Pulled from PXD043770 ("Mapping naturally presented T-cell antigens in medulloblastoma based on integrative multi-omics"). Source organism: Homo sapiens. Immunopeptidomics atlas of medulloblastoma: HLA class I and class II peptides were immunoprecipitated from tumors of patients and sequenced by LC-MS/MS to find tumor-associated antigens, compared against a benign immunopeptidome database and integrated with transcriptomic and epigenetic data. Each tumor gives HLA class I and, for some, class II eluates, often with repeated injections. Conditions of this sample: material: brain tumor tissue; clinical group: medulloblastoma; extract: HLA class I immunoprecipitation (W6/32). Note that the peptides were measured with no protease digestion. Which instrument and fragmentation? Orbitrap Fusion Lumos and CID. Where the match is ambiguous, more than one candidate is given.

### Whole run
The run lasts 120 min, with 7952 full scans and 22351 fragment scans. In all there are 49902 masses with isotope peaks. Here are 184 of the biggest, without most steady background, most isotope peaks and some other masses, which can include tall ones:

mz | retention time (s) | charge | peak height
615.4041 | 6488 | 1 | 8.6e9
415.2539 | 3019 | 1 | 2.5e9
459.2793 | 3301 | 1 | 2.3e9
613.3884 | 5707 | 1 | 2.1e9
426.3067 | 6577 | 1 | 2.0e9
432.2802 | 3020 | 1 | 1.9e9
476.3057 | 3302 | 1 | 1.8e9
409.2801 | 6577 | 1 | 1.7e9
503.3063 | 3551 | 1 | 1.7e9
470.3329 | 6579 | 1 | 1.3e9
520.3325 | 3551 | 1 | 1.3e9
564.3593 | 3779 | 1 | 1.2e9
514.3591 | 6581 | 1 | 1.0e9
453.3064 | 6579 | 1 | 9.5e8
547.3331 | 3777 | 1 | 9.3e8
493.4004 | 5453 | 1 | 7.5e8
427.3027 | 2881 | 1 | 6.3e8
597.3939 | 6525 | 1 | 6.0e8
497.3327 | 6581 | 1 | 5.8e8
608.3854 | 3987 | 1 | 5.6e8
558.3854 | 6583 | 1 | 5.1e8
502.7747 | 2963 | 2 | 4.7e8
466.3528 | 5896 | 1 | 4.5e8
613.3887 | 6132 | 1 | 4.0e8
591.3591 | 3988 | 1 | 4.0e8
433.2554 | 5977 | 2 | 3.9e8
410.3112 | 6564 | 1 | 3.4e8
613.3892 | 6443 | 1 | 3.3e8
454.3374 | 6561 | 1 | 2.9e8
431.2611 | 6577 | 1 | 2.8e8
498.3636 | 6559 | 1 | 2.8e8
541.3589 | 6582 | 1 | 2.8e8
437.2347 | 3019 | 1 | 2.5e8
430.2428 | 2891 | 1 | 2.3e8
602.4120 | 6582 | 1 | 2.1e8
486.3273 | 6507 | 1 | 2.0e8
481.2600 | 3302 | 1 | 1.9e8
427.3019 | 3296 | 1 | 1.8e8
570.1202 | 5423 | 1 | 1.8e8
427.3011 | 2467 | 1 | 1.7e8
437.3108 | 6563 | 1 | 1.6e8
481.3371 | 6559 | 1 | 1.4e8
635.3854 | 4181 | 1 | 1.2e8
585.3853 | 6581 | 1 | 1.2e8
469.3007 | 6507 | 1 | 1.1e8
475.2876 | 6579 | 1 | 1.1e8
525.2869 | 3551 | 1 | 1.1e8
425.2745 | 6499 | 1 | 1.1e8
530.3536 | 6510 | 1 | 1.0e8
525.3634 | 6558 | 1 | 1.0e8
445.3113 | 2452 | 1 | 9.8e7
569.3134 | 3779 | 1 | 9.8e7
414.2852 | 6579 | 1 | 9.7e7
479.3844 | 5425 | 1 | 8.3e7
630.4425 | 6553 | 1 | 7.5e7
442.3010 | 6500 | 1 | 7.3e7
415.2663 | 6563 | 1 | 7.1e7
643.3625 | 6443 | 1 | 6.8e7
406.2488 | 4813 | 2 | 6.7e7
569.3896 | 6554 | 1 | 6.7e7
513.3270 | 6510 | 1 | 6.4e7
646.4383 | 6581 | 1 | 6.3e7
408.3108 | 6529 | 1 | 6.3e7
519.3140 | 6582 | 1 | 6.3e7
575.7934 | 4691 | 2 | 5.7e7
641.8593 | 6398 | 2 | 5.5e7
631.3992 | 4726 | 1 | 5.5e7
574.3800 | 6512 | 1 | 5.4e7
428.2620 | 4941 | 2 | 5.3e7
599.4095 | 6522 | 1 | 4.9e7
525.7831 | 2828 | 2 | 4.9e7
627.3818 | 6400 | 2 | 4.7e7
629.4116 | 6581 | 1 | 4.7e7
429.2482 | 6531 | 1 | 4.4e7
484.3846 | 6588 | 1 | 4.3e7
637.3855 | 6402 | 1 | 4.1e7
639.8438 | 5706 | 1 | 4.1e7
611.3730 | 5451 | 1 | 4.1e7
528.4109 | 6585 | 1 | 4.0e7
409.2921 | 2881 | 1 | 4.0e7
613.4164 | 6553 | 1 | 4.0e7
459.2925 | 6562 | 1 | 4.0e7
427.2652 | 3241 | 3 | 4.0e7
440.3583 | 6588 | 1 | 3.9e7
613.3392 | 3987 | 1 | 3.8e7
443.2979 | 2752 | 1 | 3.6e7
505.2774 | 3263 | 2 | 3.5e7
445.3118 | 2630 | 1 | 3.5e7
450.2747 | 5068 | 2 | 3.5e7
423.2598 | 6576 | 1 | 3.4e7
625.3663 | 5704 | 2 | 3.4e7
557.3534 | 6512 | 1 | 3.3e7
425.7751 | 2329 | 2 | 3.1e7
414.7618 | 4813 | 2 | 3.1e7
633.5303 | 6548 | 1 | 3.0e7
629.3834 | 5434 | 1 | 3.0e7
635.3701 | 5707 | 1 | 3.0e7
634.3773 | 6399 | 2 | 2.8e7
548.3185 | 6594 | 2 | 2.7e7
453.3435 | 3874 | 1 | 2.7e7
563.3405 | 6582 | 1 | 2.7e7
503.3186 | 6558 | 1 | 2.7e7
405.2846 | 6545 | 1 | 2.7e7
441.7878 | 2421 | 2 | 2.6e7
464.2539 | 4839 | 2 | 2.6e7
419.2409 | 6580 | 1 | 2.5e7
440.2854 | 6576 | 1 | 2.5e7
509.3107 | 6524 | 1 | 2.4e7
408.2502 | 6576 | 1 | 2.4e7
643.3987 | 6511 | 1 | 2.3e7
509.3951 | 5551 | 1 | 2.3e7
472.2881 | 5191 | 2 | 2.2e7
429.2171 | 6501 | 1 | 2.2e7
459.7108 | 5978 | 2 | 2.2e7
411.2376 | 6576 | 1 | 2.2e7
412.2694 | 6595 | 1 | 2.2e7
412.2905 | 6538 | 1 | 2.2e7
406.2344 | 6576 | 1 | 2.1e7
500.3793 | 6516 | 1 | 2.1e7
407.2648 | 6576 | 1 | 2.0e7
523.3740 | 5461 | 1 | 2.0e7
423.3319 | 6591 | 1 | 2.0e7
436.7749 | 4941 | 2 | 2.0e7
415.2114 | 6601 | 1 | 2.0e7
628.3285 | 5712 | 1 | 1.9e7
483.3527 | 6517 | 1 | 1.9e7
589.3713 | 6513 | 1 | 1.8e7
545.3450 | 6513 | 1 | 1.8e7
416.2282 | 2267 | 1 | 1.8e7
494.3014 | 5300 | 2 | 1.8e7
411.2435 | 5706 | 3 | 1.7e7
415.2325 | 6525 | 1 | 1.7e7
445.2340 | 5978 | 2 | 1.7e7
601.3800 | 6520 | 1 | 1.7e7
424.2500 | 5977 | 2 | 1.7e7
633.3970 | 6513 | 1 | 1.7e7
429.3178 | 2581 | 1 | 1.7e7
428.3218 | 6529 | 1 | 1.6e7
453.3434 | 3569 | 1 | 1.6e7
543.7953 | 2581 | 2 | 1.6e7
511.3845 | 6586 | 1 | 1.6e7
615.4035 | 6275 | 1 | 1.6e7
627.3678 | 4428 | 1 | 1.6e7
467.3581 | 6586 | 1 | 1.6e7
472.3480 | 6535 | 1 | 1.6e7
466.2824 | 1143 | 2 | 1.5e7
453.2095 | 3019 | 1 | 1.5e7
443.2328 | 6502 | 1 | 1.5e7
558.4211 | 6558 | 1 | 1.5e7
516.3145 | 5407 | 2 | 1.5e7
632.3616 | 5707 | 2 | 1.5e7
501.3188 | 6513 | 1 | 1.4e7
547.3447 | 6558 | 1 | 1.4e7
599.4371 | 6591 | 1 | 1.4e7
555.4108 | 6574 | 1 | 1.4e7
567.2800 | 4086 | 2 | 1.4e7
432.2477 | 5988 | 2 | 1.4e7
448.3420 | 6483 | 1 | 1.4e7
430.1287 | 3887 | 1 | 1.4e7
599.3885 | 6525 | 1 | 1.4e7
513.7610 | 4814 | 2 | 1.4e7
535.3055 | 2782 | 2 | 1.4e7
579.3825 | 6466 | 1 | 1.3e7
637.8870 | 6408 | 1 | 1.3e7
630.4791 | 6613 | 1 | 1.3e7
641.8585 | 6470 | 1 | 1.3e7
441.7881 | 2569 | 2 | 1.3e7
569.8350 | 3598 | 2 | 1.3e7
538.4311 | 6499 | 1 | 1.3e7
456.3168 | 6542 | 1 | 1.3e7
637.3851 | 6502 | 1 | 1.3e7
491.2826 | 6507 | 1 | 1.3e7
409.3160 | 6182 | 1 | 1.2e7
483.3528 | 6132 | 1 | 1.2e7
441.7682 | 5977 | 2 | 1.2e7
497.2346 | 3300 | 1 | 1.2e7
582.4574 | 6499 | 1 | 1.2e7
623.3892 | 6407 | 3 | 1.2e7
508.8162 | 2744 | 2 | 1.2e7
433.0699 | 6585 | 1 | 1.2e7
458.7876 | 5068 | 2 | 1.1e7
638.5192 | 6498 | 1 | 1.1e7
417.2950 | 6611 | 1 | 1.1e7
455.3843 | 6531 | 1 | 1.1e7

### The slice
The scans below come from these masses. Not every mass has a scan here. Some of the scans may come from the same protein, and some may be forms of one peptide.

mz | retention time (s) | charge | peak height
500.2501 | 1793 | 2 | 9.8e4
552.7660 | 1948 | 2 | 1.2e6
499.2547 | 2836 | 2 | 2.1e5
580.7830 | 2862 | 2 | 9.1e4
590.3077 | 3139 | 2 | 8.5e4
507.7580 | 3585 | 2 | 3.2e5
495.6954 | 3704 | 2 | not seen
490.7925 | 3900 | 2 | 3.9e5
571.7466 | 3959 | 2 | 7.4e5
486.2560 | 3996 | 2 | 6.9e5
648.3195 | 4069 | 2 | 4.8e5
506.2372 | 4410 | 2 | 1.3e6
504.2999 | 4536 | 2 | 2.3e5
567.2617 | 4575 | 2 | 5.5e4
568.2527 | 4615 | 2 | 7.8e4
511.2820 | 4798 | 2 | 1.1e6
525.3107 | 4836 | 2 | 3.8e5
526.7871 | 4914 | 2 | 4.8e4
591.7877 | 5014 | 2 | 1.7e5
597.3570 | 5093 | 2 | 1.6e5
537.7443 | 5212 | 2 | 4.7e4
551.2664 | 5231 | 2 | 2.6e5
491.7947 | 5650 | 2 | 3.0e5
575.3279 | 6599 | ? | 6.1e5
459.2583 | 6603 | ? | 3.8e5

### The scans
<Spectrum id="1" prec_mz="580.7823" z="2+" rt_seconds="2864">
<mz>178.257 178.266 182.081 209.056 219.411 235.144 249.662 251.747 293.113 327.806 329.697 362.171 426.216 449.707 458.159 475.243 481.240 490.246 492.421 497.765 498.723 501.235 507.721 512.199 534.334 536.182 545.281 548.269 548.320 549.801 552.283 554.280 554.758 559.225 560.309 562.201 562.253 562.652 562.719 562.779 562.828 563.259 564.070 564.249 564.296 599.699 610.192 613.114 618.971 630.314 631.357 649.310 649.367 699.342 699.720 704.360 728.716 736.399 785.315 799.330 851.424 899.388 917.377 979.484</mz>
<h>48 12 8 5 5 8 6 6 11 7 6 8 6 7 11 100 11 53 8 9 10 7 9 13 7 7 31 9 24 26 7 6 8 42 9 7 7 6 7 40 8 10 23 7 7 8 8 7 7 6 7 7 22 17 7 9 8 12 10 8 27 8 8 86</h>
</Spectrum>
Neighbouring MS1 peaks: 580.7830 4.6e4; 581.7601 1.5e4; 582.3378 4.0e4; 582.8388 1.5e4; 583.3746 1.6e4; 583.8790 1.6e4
Proposed peptide: HPLSLTSDQY (99%)
Source protein: Interferon regulatory factor 3 (IRF3, Q14653)
Peak identities: y1 182.08; y4 512.20; b5 548.32; b6 649.37; b7 736.40; b8 851.42; b8^2 426.22; b9 979.48; b9^2 490.25; y2-NH3 293.11; b6-H2O 631.36; b9-H2O^2 481.24

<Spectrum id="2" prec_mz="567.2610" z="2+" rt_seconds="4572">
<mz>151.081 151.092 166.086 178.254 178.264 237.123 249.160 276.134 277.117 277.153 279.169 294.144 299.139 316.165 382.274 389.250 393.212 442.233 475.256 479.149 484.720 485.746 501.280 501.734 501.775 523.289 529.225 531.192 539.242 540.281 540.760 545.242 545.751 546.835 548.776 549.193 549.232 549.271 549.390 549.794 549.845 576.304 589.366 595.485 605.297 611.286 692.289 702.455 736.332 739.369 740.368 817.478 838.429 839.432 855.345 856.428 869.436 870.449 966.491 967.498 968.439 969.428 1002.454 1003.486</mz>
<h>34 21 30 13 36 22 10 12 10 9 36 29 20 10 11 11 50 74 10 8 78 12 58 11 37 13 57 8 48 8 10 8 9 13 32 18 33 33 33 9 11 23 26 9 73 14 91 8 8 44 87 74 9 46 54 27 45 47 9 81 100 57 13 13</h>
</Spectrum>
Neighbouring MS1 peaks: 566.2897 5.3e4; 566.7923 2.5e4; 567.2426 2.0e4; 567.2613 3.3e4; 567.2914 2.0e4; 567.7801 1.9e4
Proposed peptide: SQPSEYYLF (95%)
Source protein: AP-4 complex accessory subunit RUSC2 (RUSC2, Q8N2Y8)
Peak identities: y1 166.09; y2 279.17; y3 442.23; y4 605.30; b5 529.23; b6 692.29; b7 855.35; b8 968.44
Looks chimeric with: IYPTTYVQF (2+), giving b2 277.15; y2 294.14; y3 393.21; b4 475.26; b5 576.30; b6 739.37; b7 838.43; b8 966.49

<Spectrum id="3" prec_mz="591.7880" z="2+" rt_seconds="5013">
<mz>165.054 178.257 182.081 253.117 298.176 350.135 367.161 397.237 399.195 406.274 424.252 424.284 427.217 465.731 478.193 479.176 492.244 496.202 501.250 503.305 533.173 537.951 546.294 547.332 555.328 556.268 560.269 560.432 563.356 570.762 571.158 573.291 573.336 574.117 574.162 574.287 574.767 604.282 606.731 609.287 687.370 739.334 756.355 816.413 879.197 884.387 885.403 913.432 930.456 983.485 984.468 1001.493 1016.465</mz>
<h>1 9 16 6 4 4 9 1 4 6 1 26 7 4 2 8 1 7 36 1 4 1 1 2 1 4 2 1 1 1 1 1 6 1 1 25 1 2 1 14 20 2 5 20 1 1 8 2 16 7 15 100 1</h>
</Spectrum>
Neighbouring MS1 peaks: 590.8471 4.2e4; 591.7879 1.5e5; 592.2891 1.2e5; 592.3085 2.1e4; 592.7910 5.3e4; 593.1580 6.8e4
Proposed peptide: SPIEFLENAY (99%)
Source protein: Lanosterol 14-alpha demethylase (CYP51A1, Q16850)
Peak identities: y1 182.08; y2 253.12; y3 367.16; y4 496.20; y5 609.29; y6 756.36; y7 885.40; b3 298.18; b4 427.22; b5 574.29; b6 687.37; b7 816.41; b8 930.46; b9 1001.49; y3-NH3 350.14; y4-H2O 478.19; y4-NH3 479.18; y6-NH3 739.33; b8-NH3 913.43; b9-H2O 983.49; b9-NH3 984.47; a5 546.29

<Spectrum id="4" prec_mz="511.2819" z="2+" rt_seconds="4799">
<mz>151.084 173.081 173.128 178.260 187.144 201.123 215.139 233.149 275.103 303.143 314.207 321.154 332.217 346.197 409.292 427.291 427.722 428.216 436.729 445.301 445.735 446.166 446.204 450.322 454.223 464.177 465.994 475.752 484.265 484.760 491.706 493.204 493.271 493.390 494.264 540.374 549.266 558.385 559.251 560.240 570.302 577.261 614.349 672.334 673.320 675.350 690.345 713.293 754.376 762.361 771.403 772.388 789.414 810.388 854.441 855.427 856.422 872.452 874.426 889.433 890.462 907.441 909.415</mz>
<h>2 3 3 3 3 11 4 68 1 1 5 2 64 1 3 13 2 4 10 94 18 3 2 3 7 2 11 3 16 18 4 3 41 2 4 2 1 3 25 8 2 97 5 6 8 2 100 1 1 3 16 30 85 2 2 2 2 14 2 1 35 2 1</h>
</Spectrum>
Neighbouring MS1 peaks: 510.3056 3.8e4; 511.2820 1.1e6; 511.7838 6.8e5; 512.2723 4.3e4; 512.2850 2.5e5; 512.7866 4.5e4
Proposed peptide: EYGNIIVTL (99%)
Source protein: Receptor-type tyrosine-protein phosphatase gamma (PTPRG, P23470)
Peak identities: y2 233.15; y3 332.22; y4 445.30; y5 558.39; b4 464.18; b5 577.26; b6 690.35; b7 789.41; b8 890.46; y2-H2O 215.14; y3-H2O 314.21; y4-H2O 427.29; y5-H2O 540.37; b2-H2O 275.10; b4-H2O 446.17; b5-H2O 559.25; b6-H2O 672.33; b6-NH3 673.32; b7-H2O 771.40; b7-NH3 772.39; b8-H2O 872.45; a5 549.27; int. VT-CO 173.13; int. VT 201.12

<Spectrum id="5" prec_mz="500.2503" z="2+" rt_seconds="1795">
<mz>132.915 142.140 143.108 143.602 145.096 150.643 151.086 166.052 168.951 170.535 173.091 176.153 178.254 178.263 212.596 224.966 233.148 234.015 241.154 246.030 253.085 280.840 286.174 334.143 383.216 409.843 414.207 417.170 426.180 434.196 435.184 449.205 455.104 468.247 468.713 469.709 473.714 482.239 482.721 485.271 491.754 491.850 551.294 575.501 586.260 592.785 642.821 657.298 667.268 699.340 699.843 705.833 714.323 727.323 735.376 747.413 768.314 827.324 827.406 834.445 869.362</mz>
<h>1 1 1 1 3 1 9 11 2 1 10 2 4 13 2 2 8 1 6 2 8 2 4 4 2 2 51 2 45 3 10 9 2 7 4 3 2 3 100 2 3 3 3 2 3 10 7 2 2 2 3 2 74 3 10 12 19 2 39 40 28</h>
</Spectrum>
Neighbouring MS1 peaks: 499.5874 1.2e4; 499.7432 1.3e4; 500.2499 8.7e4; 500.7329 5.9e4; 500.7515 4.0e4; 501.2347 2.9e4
Proposed peptide: TAIGAHPVSM[+15.9949] (99%)
Source protein: Protein FAM168A (FAM168A, Q92567)
Peak identities: y1 166.05; y2 253.09; y4 449.21; y5 586.26; y6 657.30; y7 714.32; y8 827.41; y8^2 414.21; b2 173.09; b3 286.17; b6 551.29; b8 747.41; b9 834.45; y3-H2O 334.14; a2 145.10; parent-CH4SO^2 468.25

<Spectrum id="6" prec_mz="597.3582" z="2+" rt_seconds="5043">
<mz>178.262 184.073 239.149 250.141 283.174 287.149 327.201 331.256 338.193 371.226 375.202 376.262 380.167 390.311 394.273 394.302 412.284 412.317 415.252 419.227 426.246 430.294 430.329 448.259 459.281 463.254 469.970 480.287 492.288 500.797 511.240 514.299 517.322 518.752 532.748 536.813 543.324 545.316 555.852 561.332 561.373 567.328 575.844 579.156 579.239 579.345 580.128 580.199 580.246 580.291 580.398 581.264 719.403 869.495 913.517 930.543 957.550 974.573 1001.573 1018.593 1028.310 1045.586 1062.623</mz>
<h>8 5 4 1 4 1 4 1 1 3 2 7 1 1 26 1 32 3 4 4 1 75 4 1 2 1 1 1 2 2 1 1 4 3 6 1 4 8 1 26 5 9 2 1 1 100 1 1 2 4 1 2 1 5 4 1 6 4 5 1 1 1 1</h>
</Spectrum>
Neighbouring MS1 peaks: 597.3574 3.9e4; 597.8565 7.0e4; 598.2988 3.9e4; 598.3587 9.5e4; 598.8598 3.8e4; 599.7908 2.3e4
Proposed peptide: no reliable match

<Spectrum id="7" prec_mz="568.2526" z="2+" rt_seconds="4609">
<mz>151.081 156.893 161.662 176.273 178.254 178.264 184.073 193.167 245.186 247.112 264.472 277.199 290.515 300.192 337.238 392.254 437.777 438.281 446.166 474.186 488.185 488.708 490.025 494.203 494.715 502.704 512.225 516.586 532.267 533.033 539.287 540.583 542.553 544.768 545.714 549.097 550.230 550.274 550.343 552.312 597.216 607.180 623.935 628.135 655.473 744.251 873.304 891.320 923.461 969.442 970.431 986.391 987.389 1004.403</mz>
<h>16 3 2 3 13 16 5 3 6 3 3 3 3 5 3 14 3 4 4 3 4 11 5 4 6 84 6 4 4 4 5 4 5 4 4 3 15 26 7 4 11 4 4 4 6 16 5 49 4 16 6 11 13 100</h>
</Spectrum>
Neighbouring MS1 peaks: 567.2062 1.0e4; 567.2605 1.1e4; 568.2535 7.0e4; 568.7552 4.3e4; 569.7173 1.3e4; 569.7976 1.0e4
Proposed peptide: EPCPDSDFLL (90%)
Source protein: Cytotoxic T-lymphocyte protein 4 (CTLA4, P16410)
Peak identities: y2 245.19; y3 392.25; b7 744.25; b8 891.32; b9 1004.40; b8-H2O 873.30; b9-H2O 986.39; b9-H2O+i 987.39

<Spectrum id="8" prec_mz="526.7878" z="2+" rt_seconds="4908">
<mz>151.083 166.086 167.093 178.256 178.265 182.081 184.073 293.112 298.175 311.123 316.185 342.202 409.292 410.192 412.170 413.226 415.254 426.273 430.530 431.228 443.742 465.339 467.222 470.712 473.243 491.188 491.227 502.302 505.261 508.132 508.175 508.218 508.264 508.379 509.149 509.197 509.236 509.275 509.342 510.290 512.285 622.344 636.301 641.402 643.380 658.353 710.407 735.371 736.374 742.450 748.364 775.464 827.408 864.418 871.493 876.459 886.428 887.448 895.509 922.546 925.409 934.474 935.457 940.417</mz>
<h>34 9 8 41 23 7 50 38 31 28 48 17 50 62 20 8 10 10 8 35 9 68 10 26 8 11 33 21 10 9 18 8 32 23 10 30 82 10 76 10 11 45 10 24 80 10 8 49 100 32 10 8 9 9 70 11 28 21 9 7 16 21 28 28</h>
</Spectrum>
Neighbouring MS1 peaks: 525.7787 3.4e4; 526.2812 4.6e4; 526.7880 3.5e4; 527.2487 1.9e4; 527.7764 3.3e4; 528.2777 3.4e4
Proposed peptide: GPLYVLVEY (50%) or GPLYVIVEY (50%)
The sequence fits with Ile and with Leu.
Source protein: Fibroblast growth factor receptor 3 (FGFR3, P22607) (or a close relative)
Peak identities under the best match: y1 182.08; y2 311.12; y3 410.19; y5 622.34; b4 431.23; b6 643.38; b7 742.45; b8 871.49; y2-H2O 293.11; y4-H2O 505.26; b5-H2O 512.29; int. LVE 342.20

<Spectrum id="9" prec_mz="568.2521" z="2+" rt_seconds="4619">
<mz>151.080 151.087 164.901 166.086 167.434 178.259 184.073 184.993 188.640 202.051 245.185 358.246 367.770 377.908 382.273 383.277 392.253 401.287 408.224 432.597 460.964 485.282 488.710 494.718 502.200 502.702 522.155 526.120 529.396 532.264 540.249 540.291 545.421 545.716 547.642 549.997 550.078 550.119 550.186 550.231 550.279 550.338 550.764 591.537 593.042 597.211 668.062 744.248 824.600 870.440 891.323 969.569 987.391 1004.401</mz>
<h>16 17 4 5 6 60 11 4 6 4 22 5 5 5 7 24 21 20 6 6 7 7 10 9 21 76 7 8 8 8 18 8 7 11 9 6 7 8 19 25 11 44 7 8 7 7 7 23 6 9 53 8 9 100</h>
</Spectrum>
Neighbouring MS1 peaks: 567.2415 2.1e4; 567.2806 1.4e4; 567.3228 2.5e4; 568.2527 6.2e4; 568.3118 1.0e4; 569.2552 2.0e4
Same precursor as scan 7 and at about the same time. The peaks in common include that scan's b7, b8, b9, y2 and y3.
Proposed peptide: EPCPDSDFLL (90%)
Source protein: Cytotoxic T-lymphocyte protein 4 (CTLA4, P16410)
Peak identities: y2 245.19; y3 392.25; b7 744.25; b8 891.32; b9 1004.40

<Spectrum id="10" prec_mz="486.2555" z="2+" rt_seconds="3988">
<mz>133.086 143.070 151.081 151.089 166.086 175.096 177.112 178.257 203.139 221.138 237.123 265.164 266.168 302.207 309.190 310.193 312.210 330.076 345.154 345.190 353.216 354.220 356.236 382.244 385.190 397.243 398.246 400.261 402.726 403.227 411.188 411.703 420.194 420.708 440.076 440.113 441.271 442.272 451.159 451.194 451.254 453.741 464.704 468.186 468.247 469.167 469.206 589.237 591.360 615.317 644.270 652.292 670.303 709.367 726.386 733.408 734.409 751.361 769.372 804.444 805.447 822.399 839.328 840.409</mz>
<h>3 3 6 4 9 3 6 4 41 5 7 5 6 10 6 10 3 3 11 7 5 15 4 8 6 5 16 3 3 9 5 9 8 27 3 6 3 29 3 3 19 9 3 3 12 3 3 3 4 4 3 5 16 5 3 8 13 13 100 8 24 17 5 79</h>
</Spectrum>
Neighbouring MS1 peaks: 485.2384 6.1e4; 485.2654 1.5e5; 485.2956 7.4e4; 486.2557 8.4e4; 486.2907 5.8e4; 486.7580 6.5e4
Proposed peptide: EPDTNLVAL (90%)
Source protein: Activator of 90 kDa heat shock protein ATPase homolog 1 (AHSA1, O95433)
Peak identities: y2 203.14; y3 302.21; b6 670.30; b7 769.37; b8 840.41; b6-H2O 652.29; b7-H2O 751.36; b8-H2O 822.40

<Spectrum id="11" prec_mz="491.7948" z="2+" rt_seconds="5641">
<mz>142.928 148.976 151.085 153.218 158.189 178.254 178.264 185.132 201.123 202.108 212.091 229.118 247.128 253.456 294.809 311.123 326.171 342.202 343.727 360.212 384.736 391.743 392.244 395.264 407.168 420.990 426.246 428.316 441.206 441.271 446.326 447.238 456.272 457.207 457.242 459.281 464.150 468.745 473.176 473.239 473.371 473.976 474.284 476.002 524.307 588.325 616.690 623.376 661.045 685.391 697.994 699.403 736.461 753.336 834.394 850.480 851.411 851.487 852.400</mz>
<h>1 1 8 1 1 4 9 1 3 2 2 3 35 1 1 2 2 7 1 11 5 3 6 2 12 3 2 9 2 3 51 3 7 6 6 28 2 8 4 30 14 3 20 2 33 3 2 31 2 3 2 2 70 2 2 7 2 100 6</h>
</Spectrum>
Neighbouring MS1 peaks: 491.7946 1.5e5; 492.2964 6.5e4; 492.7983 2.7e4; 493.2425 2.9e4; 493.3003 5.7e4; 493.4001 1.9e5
Proposed peptide: LPALEVLDL (99%)
Source protein: Ras suppressor protein 1 (RSU1, Q15404)
Peak identities: y2 247.13; y3 360.21; y4 459.28; y5 588.33; b4 395.26; b5 524.31; b6 623.38; b7 736.46; b8 851.49; y2-H2O 229.12; y3-H2O 342.20; y4-H2O 441.27

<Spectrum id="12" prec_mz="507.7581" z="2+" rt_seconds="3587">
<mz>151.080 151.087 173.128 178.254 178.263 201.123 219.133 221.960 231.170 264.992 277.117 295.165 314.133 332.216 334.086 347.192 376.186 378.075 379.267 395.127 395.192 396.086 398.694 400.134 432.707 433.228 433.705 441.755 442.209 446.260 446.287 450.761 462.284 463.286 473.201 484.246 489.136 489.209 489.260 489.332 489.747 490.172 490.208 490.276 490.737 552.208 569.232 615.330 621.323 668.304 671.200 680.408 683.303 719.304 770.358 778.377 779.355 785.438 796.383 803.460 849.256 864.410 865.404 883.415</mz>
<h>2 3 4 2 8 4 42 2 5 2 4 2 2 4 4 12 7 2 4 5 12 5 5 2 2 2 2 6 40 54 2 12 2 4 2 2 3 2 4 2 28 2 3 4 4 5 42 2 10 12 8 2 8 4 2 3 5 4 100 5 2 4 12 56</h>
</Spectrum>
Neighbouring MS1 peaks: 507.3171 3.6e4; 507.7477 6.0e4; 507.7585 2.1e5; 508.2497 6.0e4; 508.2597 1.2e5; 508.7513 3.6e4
Proposed peptide: TPDPSANISL (99%)
Source protein: Poly [ADP-ribose] polymerase 1 (PARP1, P09874)
Peak identities: y2 219.13; y3 332.22; y4 446.26; b3 314.13; b7 683.30; b8 796.38; b9 883.42; y2-H2O 201.12; b8-H2O 778.38; b8-NH3 779.36; b9-H2O 865.40

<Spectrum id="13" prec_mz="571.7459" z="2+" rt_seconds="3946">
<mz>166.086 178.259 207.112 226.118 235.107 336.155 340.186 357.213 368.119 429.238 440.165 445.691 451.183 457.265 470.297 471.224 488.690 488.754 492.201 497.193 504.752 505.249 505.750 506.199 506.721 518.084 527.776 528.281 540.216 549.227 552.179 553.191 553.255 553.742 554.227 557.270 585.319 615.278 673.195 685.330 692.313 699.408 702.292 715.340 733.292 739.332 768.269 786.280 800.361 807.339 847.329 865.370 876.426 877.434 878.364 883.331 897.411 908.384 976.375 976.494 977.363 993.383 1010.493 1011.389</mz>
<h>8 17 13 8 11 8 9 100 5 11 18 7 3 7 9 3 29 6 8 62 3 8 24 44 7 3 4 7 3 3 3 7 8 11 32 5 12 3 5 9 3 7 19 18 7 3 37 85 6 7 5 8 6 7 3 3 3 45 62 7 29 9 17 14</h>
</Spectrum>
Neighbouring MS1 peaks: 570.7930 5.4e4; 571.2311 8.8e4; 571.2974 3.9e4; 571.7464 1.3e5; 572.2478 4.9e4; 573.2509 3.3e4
Proposed peptide: FSQEEWTCL (70%)
Source protein: Zinc finger protein 347 (ZNF347, Q96SE7) (or a close relative), if the peptide is right
Peak identities: y3 336.16; b2 235.11; b4 492.20; b6 807.34; b7 908.38; b8 1011.39; b8-H2O 993.38; a2 207.11
Looks chimeric with: MPLEDM[+15.9949]NEF (2+), giving y1 166.09; b4 471.22; b6 733.29; b7 847.33; b8 976.38

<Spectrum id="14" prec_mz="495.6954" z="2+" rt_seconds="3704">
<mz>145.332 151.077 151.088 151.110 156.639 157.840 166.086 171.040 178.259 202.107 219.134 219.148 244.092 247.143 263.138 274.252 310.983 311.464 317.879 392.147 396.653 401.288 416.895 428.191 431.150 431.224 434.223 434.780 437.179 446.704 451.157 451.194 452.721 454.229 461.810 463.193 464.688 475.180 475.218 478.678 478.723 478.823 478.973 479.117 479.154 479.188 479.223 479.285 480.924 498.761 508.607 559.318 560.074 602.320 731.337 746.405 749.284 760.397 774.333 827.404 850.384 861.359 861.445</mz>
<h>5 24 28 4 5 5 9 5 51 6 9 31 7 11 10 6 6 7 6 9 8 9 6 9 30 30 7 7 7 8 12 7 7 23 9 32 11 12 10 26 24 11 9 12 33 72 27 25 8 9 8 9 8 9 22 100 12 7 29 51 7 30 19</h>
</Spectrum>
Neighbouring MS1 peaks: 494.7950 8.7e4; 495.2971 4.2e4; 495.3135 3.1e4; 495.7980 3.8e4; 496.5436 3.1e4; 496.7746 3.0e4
Proposed peptide: none found

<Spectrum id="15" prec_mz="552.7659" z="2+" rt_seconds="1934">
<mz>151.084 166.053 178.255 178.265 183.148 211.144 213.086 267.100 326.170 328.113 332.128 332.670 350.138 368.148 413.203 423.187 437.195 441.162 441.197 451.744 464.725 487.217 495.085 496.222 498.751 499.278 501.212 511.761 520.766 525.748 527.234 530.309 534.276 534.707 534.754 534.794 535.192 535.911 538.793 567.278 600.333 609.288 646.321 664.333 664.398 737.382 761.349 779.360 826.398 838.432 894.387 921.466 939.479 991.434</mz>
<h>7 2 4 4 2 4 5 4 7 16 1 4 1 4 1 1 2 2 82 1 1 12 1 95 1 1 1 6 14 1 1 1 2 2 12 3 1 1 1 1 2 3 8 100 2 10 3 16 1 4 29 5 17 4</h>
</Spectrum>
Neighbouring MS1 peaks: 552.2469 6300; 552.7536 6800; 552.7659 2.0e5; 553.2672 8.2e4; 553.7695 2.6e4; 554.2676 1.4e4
Proposed peptide: LPDDPAKTTM[+15.9949] (99%)
Source protein: Dynactin subunit 4 (DCTN4, Q9UJW0)
Peak identities: y1 166.05; y2 267.10; y3 368.15; y5 567.28; y6 664.33; y6^2 332.67; y7 779.36; y8 894.39; y9 991.43; y9^2 496.22; b2 211.14; b3 326.17; b4 441.20; b6 609.29; b7 737.38; b8 838.43; b9 939.48; y3-H2O 350.14; y6-CH4SO 600.33; y6-H2O 646.32; y7-H2O 761.35; y9-H2O^2 487.22; b4-H2O 423.19; b9-H2O 921.47; a2 183.15; a4 413.20; parent-CH4SO^2 520.77; int. PD 213.09; int. PDD 328.11

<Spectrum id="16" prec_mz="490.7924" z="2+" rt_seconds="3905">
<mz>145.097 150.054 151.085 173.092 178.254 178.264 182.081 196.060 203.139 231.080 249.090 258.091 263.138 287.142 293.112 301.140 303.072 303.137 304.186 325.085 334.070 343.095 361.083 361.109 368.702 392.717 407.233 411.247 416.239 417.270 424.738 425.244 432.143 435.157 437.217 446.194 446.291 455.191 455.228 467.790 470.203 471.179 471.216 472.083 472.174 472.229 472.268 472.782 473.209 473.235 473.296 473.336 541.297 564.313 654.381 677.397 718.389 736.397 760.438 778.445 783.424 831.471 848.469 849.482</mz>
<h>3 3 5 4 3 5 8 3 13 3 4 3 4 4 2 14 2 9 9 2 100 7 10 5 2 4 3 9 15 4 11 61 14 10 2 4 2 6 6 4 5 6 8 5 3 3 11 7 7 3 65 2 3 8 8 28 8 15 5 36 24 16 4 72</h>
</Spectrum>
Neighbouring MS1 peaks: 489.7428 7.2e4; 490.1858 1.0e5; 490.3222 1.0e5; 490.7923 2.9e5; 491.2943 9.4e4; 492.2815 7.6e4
Proposed peptide: IAHLEITAL (99%)
Source protein: Tetratricopeptide repeat protein 14 (TTC14, Q96N46)
Peak identities: y2 203.14; y3 304.19; y4 417.27; b5 564.31; b6 677.40; b7 778.45; b8 849.48; b8^2 425.24; b7-H2O 760.44; b8-H2O 831.47; b8-H2O^2 416.24

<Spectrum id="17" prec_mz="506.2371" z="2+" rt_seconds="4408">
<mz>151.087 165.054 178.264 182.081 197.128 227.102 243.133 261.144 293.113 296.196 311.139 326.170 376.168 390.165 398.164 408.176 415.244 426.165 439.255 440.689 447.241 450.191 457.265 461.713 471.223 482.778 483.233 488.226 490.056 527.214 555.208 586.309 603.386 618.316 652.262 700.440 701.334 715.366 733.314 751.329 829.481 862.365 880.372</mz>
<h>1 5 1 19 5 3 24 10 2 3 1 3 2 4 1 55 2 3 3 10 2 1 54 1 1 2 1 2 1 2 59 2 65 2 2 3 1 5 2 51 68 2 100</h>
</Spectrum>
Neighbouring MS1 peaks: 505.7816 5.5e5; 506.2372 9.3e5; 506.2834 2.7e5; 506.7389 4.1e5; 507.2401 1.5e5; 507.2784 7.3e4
Proposed peptide: YFDEPVEL (99%)
Source protein: ADP-ribosylation factor GTPase-activating protein 3 (ARFGAP3, Q9NP61)
Peak identities: y2 261.14; y4 457.27; y5 586.31; y6 701.33; b2 311.14; b3 426.17; b4 555.21; b5 652.26; b6 751.33; b7 880.37; y2-H2O 243.13; y4-H2O 439.26; b6-H2O 733.31; b7-H2O 862.37; a4 527.21; int. EP 227.10; int. EPV 326.17
Looks chimeric with: VPVPPLPEY (2+), giving y1 182.08; b2 197.13; b3 296.20; y3 408.18; b6 603.39; y5 618.32; b7 700.44; y6 715.37; b8 829.48

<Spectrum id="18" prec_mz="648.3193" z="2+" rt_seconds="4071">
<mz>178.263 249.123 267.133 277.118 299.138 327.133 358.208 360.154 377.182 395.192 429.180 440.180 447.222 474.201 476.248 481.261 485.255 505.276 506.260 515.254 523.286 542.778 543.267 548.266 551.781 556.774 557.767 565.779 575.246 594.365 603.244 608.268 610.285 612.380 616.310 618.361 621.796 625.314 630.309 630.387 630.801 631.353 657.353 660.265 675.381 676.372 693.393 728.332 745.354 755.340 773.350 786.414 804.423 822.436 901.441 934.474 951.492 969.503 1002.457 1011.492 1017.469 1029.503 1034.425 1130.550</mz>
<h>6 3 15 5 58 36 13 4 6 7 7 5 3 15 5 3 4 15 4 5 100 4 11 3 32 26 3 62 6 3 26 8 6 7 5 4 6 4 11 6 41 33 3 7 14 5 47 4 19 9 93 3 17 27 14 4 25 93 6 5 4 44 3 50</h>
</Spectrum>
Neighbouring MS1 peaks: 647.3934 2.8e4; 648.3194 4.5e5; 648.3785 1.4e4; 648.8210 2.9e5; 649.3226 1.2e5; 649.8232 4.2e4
Proposed peptide: YYFEGIKQTF (99%)
Source protein: Activator of 90 kDa heat shock protein ATPase homolog 1 (AHSA1, O95433)
Peak identities: y2 267.13; y3 395.19; y4 523.29; y6 693.39; y7 822.44; y8 969.50; y8^2 485.26; b2 327.13; b3 474.20; b4 603.24; b5 660.27; b6 773.35; b7 901.44; b8 1029.50; b8^2 515.25; b9 1130.55; b9^2 565.78; y2-H2O 249.12; y3-H2O 377.18; y4-H2O 505.28; y4-NH3 506.26; y5-H2O 618.36; y6-H2O 675.38; y7-H2O 804.42; y8-H2O 951.49; y8-H2O^2 476.25; b6-H2O 755.34; b8-H2O 1011.49; b9-H2O^2 556.77; a2 299.14; a4 575.25; a6 745.35; int. FE 277.12; int. KQT 358.21; int. YFE 440.18; int. FEGI 447.22

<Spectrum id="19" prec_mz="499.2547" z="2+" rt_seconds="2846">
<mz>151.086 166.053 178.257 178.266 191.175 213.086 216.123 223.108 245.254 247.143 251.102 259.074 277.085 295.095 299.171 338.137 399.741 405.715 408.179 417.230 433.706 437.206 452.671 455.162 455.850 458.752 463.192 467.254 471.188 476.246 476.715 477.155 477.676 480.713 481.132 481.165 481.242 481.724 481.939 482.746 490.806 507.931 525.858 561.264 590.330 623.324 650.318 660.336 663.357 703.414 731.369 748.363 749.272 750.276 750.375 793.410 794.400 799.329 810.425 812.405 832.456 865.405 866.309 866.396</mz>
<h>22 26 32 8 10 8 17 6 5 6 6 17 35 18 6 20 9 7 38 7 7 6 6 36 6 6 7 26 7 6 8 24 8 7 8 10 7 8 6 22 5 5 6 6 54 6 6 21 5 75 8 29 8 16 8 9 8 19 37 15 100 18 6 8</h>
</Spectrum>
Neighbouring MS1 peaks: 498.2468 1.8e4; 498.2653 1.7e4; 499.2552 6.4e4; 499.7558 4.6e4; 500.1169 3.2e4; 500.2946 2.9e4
Proposed peptide: LPHEILEM[+15.9949] (85%) or NYAKLIEM[+15.9949] (10%)
More than one peptide fits the precursor and some of the fragments.
Source protein: Eukaryotic initiation factor 4A-III (EIF4A3, P38919)
Peak identities under the best match: y1 166.05; y2 295.10; y3 408.18; b5 590.33; b6 703.41; b7 832.46; y2-H2O 277.09; y7-H2O^2 433.71; parent-CH4SO^2 467.25

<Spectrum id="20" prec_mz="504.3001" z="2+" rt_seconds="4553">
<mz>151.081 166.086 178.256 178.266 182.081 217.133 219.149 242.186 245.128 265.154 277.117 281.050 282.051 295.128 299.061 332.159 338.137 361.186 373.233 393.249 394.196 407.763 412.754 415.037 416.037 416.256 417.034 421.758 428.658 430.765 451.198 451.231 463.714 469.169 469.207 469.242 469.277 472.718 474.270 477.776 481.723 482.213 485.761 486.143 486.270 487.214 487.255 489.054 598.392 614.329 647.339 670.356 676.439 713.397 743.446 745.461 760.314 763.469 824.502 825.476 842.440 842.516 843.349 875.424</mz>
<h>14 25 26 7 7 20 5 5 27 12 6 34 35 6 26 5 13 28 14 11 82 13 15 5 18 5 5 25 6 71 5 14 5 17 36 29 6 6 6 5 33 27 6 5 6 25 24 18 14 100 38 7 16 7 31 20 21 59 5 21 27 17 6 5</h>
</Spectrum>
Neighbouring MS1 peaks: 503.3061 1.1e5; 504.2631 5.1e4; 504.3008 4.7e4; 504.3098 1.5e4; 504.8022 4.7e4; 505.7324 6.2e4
Proposed peptide: FPSGIIKVF (99%)
Source protein: F-BAR domain only protein 2 (FCHO2, Q0JRZ9)
Peak identities: y1 166.09; y2 265.15; y3 393.25; y6 676.44; y7 763.47; y8^2 430.77; b2 245.13; b3 332.16; b7 743.45; b8 842.52; b8^2 421.76; y7-H2O 745.46; y7-H2O^2 373.23; b8-H2O 824.50; b8-H2O^2 412.75; a2 217.13

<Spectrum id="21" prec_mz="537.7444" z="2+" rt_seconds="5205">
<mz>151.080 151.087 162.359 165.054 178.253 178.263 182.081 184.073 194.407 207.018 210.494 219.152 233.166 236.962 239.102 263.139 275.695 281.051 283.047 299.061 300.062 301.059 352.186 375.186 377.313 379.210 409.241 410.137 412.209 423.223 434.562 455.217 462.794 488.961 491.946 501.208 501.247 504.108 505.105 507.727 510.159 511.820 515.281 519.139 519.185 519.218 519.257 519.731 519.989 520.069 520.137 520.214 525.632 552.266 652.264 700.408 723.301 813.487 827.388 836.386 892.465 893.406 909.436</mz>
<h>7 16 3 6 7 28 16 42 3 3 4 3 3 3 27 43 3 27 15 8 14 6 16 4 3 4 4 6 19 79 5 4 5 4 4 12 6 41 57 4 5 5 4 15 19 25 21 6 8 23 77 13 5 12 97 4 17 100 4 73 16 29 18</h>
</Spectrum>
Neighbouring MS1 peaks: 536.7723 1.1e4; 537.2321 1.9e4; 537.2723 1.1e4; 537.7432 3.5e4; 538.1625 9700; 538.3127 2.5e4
Proposed peptide: DM[+15.9949]FLEALGY (99%)
Source protein: PDZ and LIM domain protein 5 (PDLIM5, Q96HC4)
Peak identities: y1 182.08; y2 239.10; y3 352.19; y4 423.22; y5 552.27; b3 410.14; b5 652.26; b6 723.30; b7 836.39; b8 893.41

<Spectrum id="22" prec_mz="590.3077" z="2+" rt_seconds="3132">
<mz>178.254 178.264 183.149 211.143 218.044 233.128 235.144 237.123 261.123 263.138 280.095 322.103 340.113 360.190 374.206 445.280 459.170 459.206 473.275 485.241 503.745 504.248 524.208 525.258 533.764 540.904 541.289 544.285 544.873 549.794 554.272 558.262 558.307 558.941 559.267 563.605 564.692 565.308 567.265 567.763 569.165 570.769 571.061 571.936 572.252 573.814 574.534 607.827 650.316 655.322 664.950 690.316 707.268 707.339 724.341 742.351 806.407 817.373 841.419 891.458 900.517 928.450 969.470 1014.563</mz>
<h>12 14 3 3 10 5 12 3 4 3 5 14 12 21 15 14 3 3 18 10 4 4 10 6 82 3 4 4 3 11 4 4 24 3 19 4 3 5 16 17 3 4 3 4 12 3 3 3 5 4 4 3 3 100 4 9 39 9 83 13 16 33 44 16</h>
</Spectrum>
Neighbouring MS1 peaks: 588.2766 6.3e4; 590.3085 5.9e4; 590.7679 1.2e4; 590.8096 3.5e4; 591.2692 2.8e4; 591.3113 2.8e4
Proposed peptide: LPYVGKELNM[+15.9949] (99%)
Source protein: Serpin B6 (SERPINB6, P35237)
Peak identities: y2 280.10; y5 650.32; y6 707.34; y7 806.41; y8 969.47; y8^2 485.24; y9^2 533.76; b2 211.14; b3 374.21; b4 473.28; b8 900.52; b9 1014.56; y6-NH3 690.32; a2 183.15; a4 445.28; parent-CH4SO^2 558.31; int. PY-CO 233.13; int. YV-CO 235.14; int. PY 261.12; int. YV 263.14; int. PYV 360.19

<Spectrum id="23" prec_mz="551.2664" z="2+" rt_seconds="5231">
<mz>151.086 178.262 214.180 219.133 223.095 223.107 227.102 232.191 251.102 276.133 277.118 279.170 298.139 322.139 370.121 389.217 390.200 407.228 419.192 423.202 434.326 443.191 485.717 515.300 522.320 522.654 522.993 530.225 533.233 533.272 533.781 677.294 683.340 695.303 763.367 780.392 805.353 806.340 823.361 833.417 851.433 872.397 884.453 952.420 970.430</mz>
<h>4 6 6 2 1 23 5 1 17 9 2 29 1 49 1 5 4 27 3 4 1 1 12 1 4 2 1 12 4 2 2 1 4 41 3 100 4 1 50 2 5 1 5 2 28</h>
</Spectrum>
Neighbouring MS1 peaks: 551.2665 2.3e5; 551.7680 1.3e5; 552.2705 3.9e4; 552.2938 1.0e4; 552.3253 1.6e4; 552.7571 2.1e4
Proposed peptide: SYAPEFQFL (99%)
Source protein: Protein FAM168A (FAM168A, Q92567)
Peak identities: y2 279.17; y3 407.23; y5 683.34; y6 780.39; y7 851.43; b2 251.10; b3 322.14; b4 419.19; b6 695.30; b7 823.36; b8 970.43; y3-H2O 389.22; y3-NH3 390.20; y6-NH3 763.37; y7-H2O 833.42; b5-H2O 530.23; b6-H2O 677.29; b7-H2O 805.35; b7-NH3 806.34; b8-H2O 952.42; a2 223.11; int. PE 227.10; int. FQ 276.13; int. EF 277.12; int. APE 298.14; int. FQF 423.20

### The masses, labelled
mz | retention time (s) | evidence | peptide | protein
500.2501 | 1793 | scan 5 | TAIGAHPVSM[+15.9949] | FAM168A
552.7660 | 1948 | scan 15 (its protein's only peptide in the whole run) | LPDDPAKTTM[+15.9949] | DCTN4 (rests on one peptide)
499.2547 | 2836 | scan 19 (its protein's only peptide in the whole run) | LPHEILEM[+15.9949] | EIF4A3 (rests on one peptide)
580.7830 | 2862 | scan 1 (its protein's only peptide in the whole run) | HPLSLTSDQY | IRF3 (rests on one peptide)
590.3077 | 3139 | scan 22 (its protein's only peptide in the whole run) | LPYVGKELNM[+15.9949] | SERPINB6 (rests on one peptide)
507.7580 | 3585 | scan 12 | TPDPSANISL | PARP1
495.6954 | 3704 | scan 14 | not assigned | -
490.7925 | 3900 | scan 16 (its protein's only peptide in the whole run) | IAHLEITAL | TTC14 (rests on one peptide)
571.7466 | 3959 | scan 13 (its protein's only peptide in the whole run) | FSQEEWTCL (uncertain) | ZNF347 (or a close relative), if the peptide is right (rests on one peptide)
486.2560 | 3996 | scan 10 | EPDTNLVAL | AHSA1
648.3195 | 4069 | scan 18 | YYFEGIKQTF | AHSA1
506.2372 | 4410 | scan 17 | YFDEPVEL | ARFGAP3
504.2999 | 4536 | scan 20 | FPSGIIKVF | FCHO2
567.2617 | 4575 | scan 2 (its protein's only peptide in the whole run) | SQPSEYYLF | RUSC2 (rests on one peptide)
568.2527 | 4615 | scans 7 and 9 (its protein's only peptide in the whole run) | EPCPDSDFLL | CTLA4 (rests on one peptide)
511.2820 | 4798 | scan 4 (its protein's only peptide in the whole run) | EYGNIIVTL | PTPRG (rests on one peptide)
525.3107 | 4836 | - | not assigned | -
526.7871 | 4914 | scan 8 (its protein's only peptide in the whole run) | GPLYVLVEY (I or L uncertain) | FGFR3 (or a close relative) (rests on one peptide)
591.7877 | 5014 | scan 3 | SPIEFLENAY | CYP51A1
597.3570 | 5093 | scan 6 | not assigned | -
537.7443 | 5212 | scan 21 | DM[+15.9949]FLEALGY | PDLIM5
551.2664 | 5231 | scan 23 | SYAPEFQFL | FAM168A
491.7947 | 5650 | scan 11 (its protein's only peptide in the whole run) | LPALEVLDL | RSU1 (rests on one peptide)
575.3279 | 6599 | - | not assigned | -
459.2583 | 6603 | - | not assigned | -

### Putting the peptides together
- Scans 5 and 23: 2 peptides of Protein FAM168A (FAM168A, Q92567). These scans cover residues 47-55 and 217-226 of its 244 residues.
- Scans 10 and 18: 2 peptides of Activator of 90 kDa heat shock protein ATPase homolog 1 (AHSA1, O95433). These scans cover residues 127-135 and 322-331 of its 338 residues.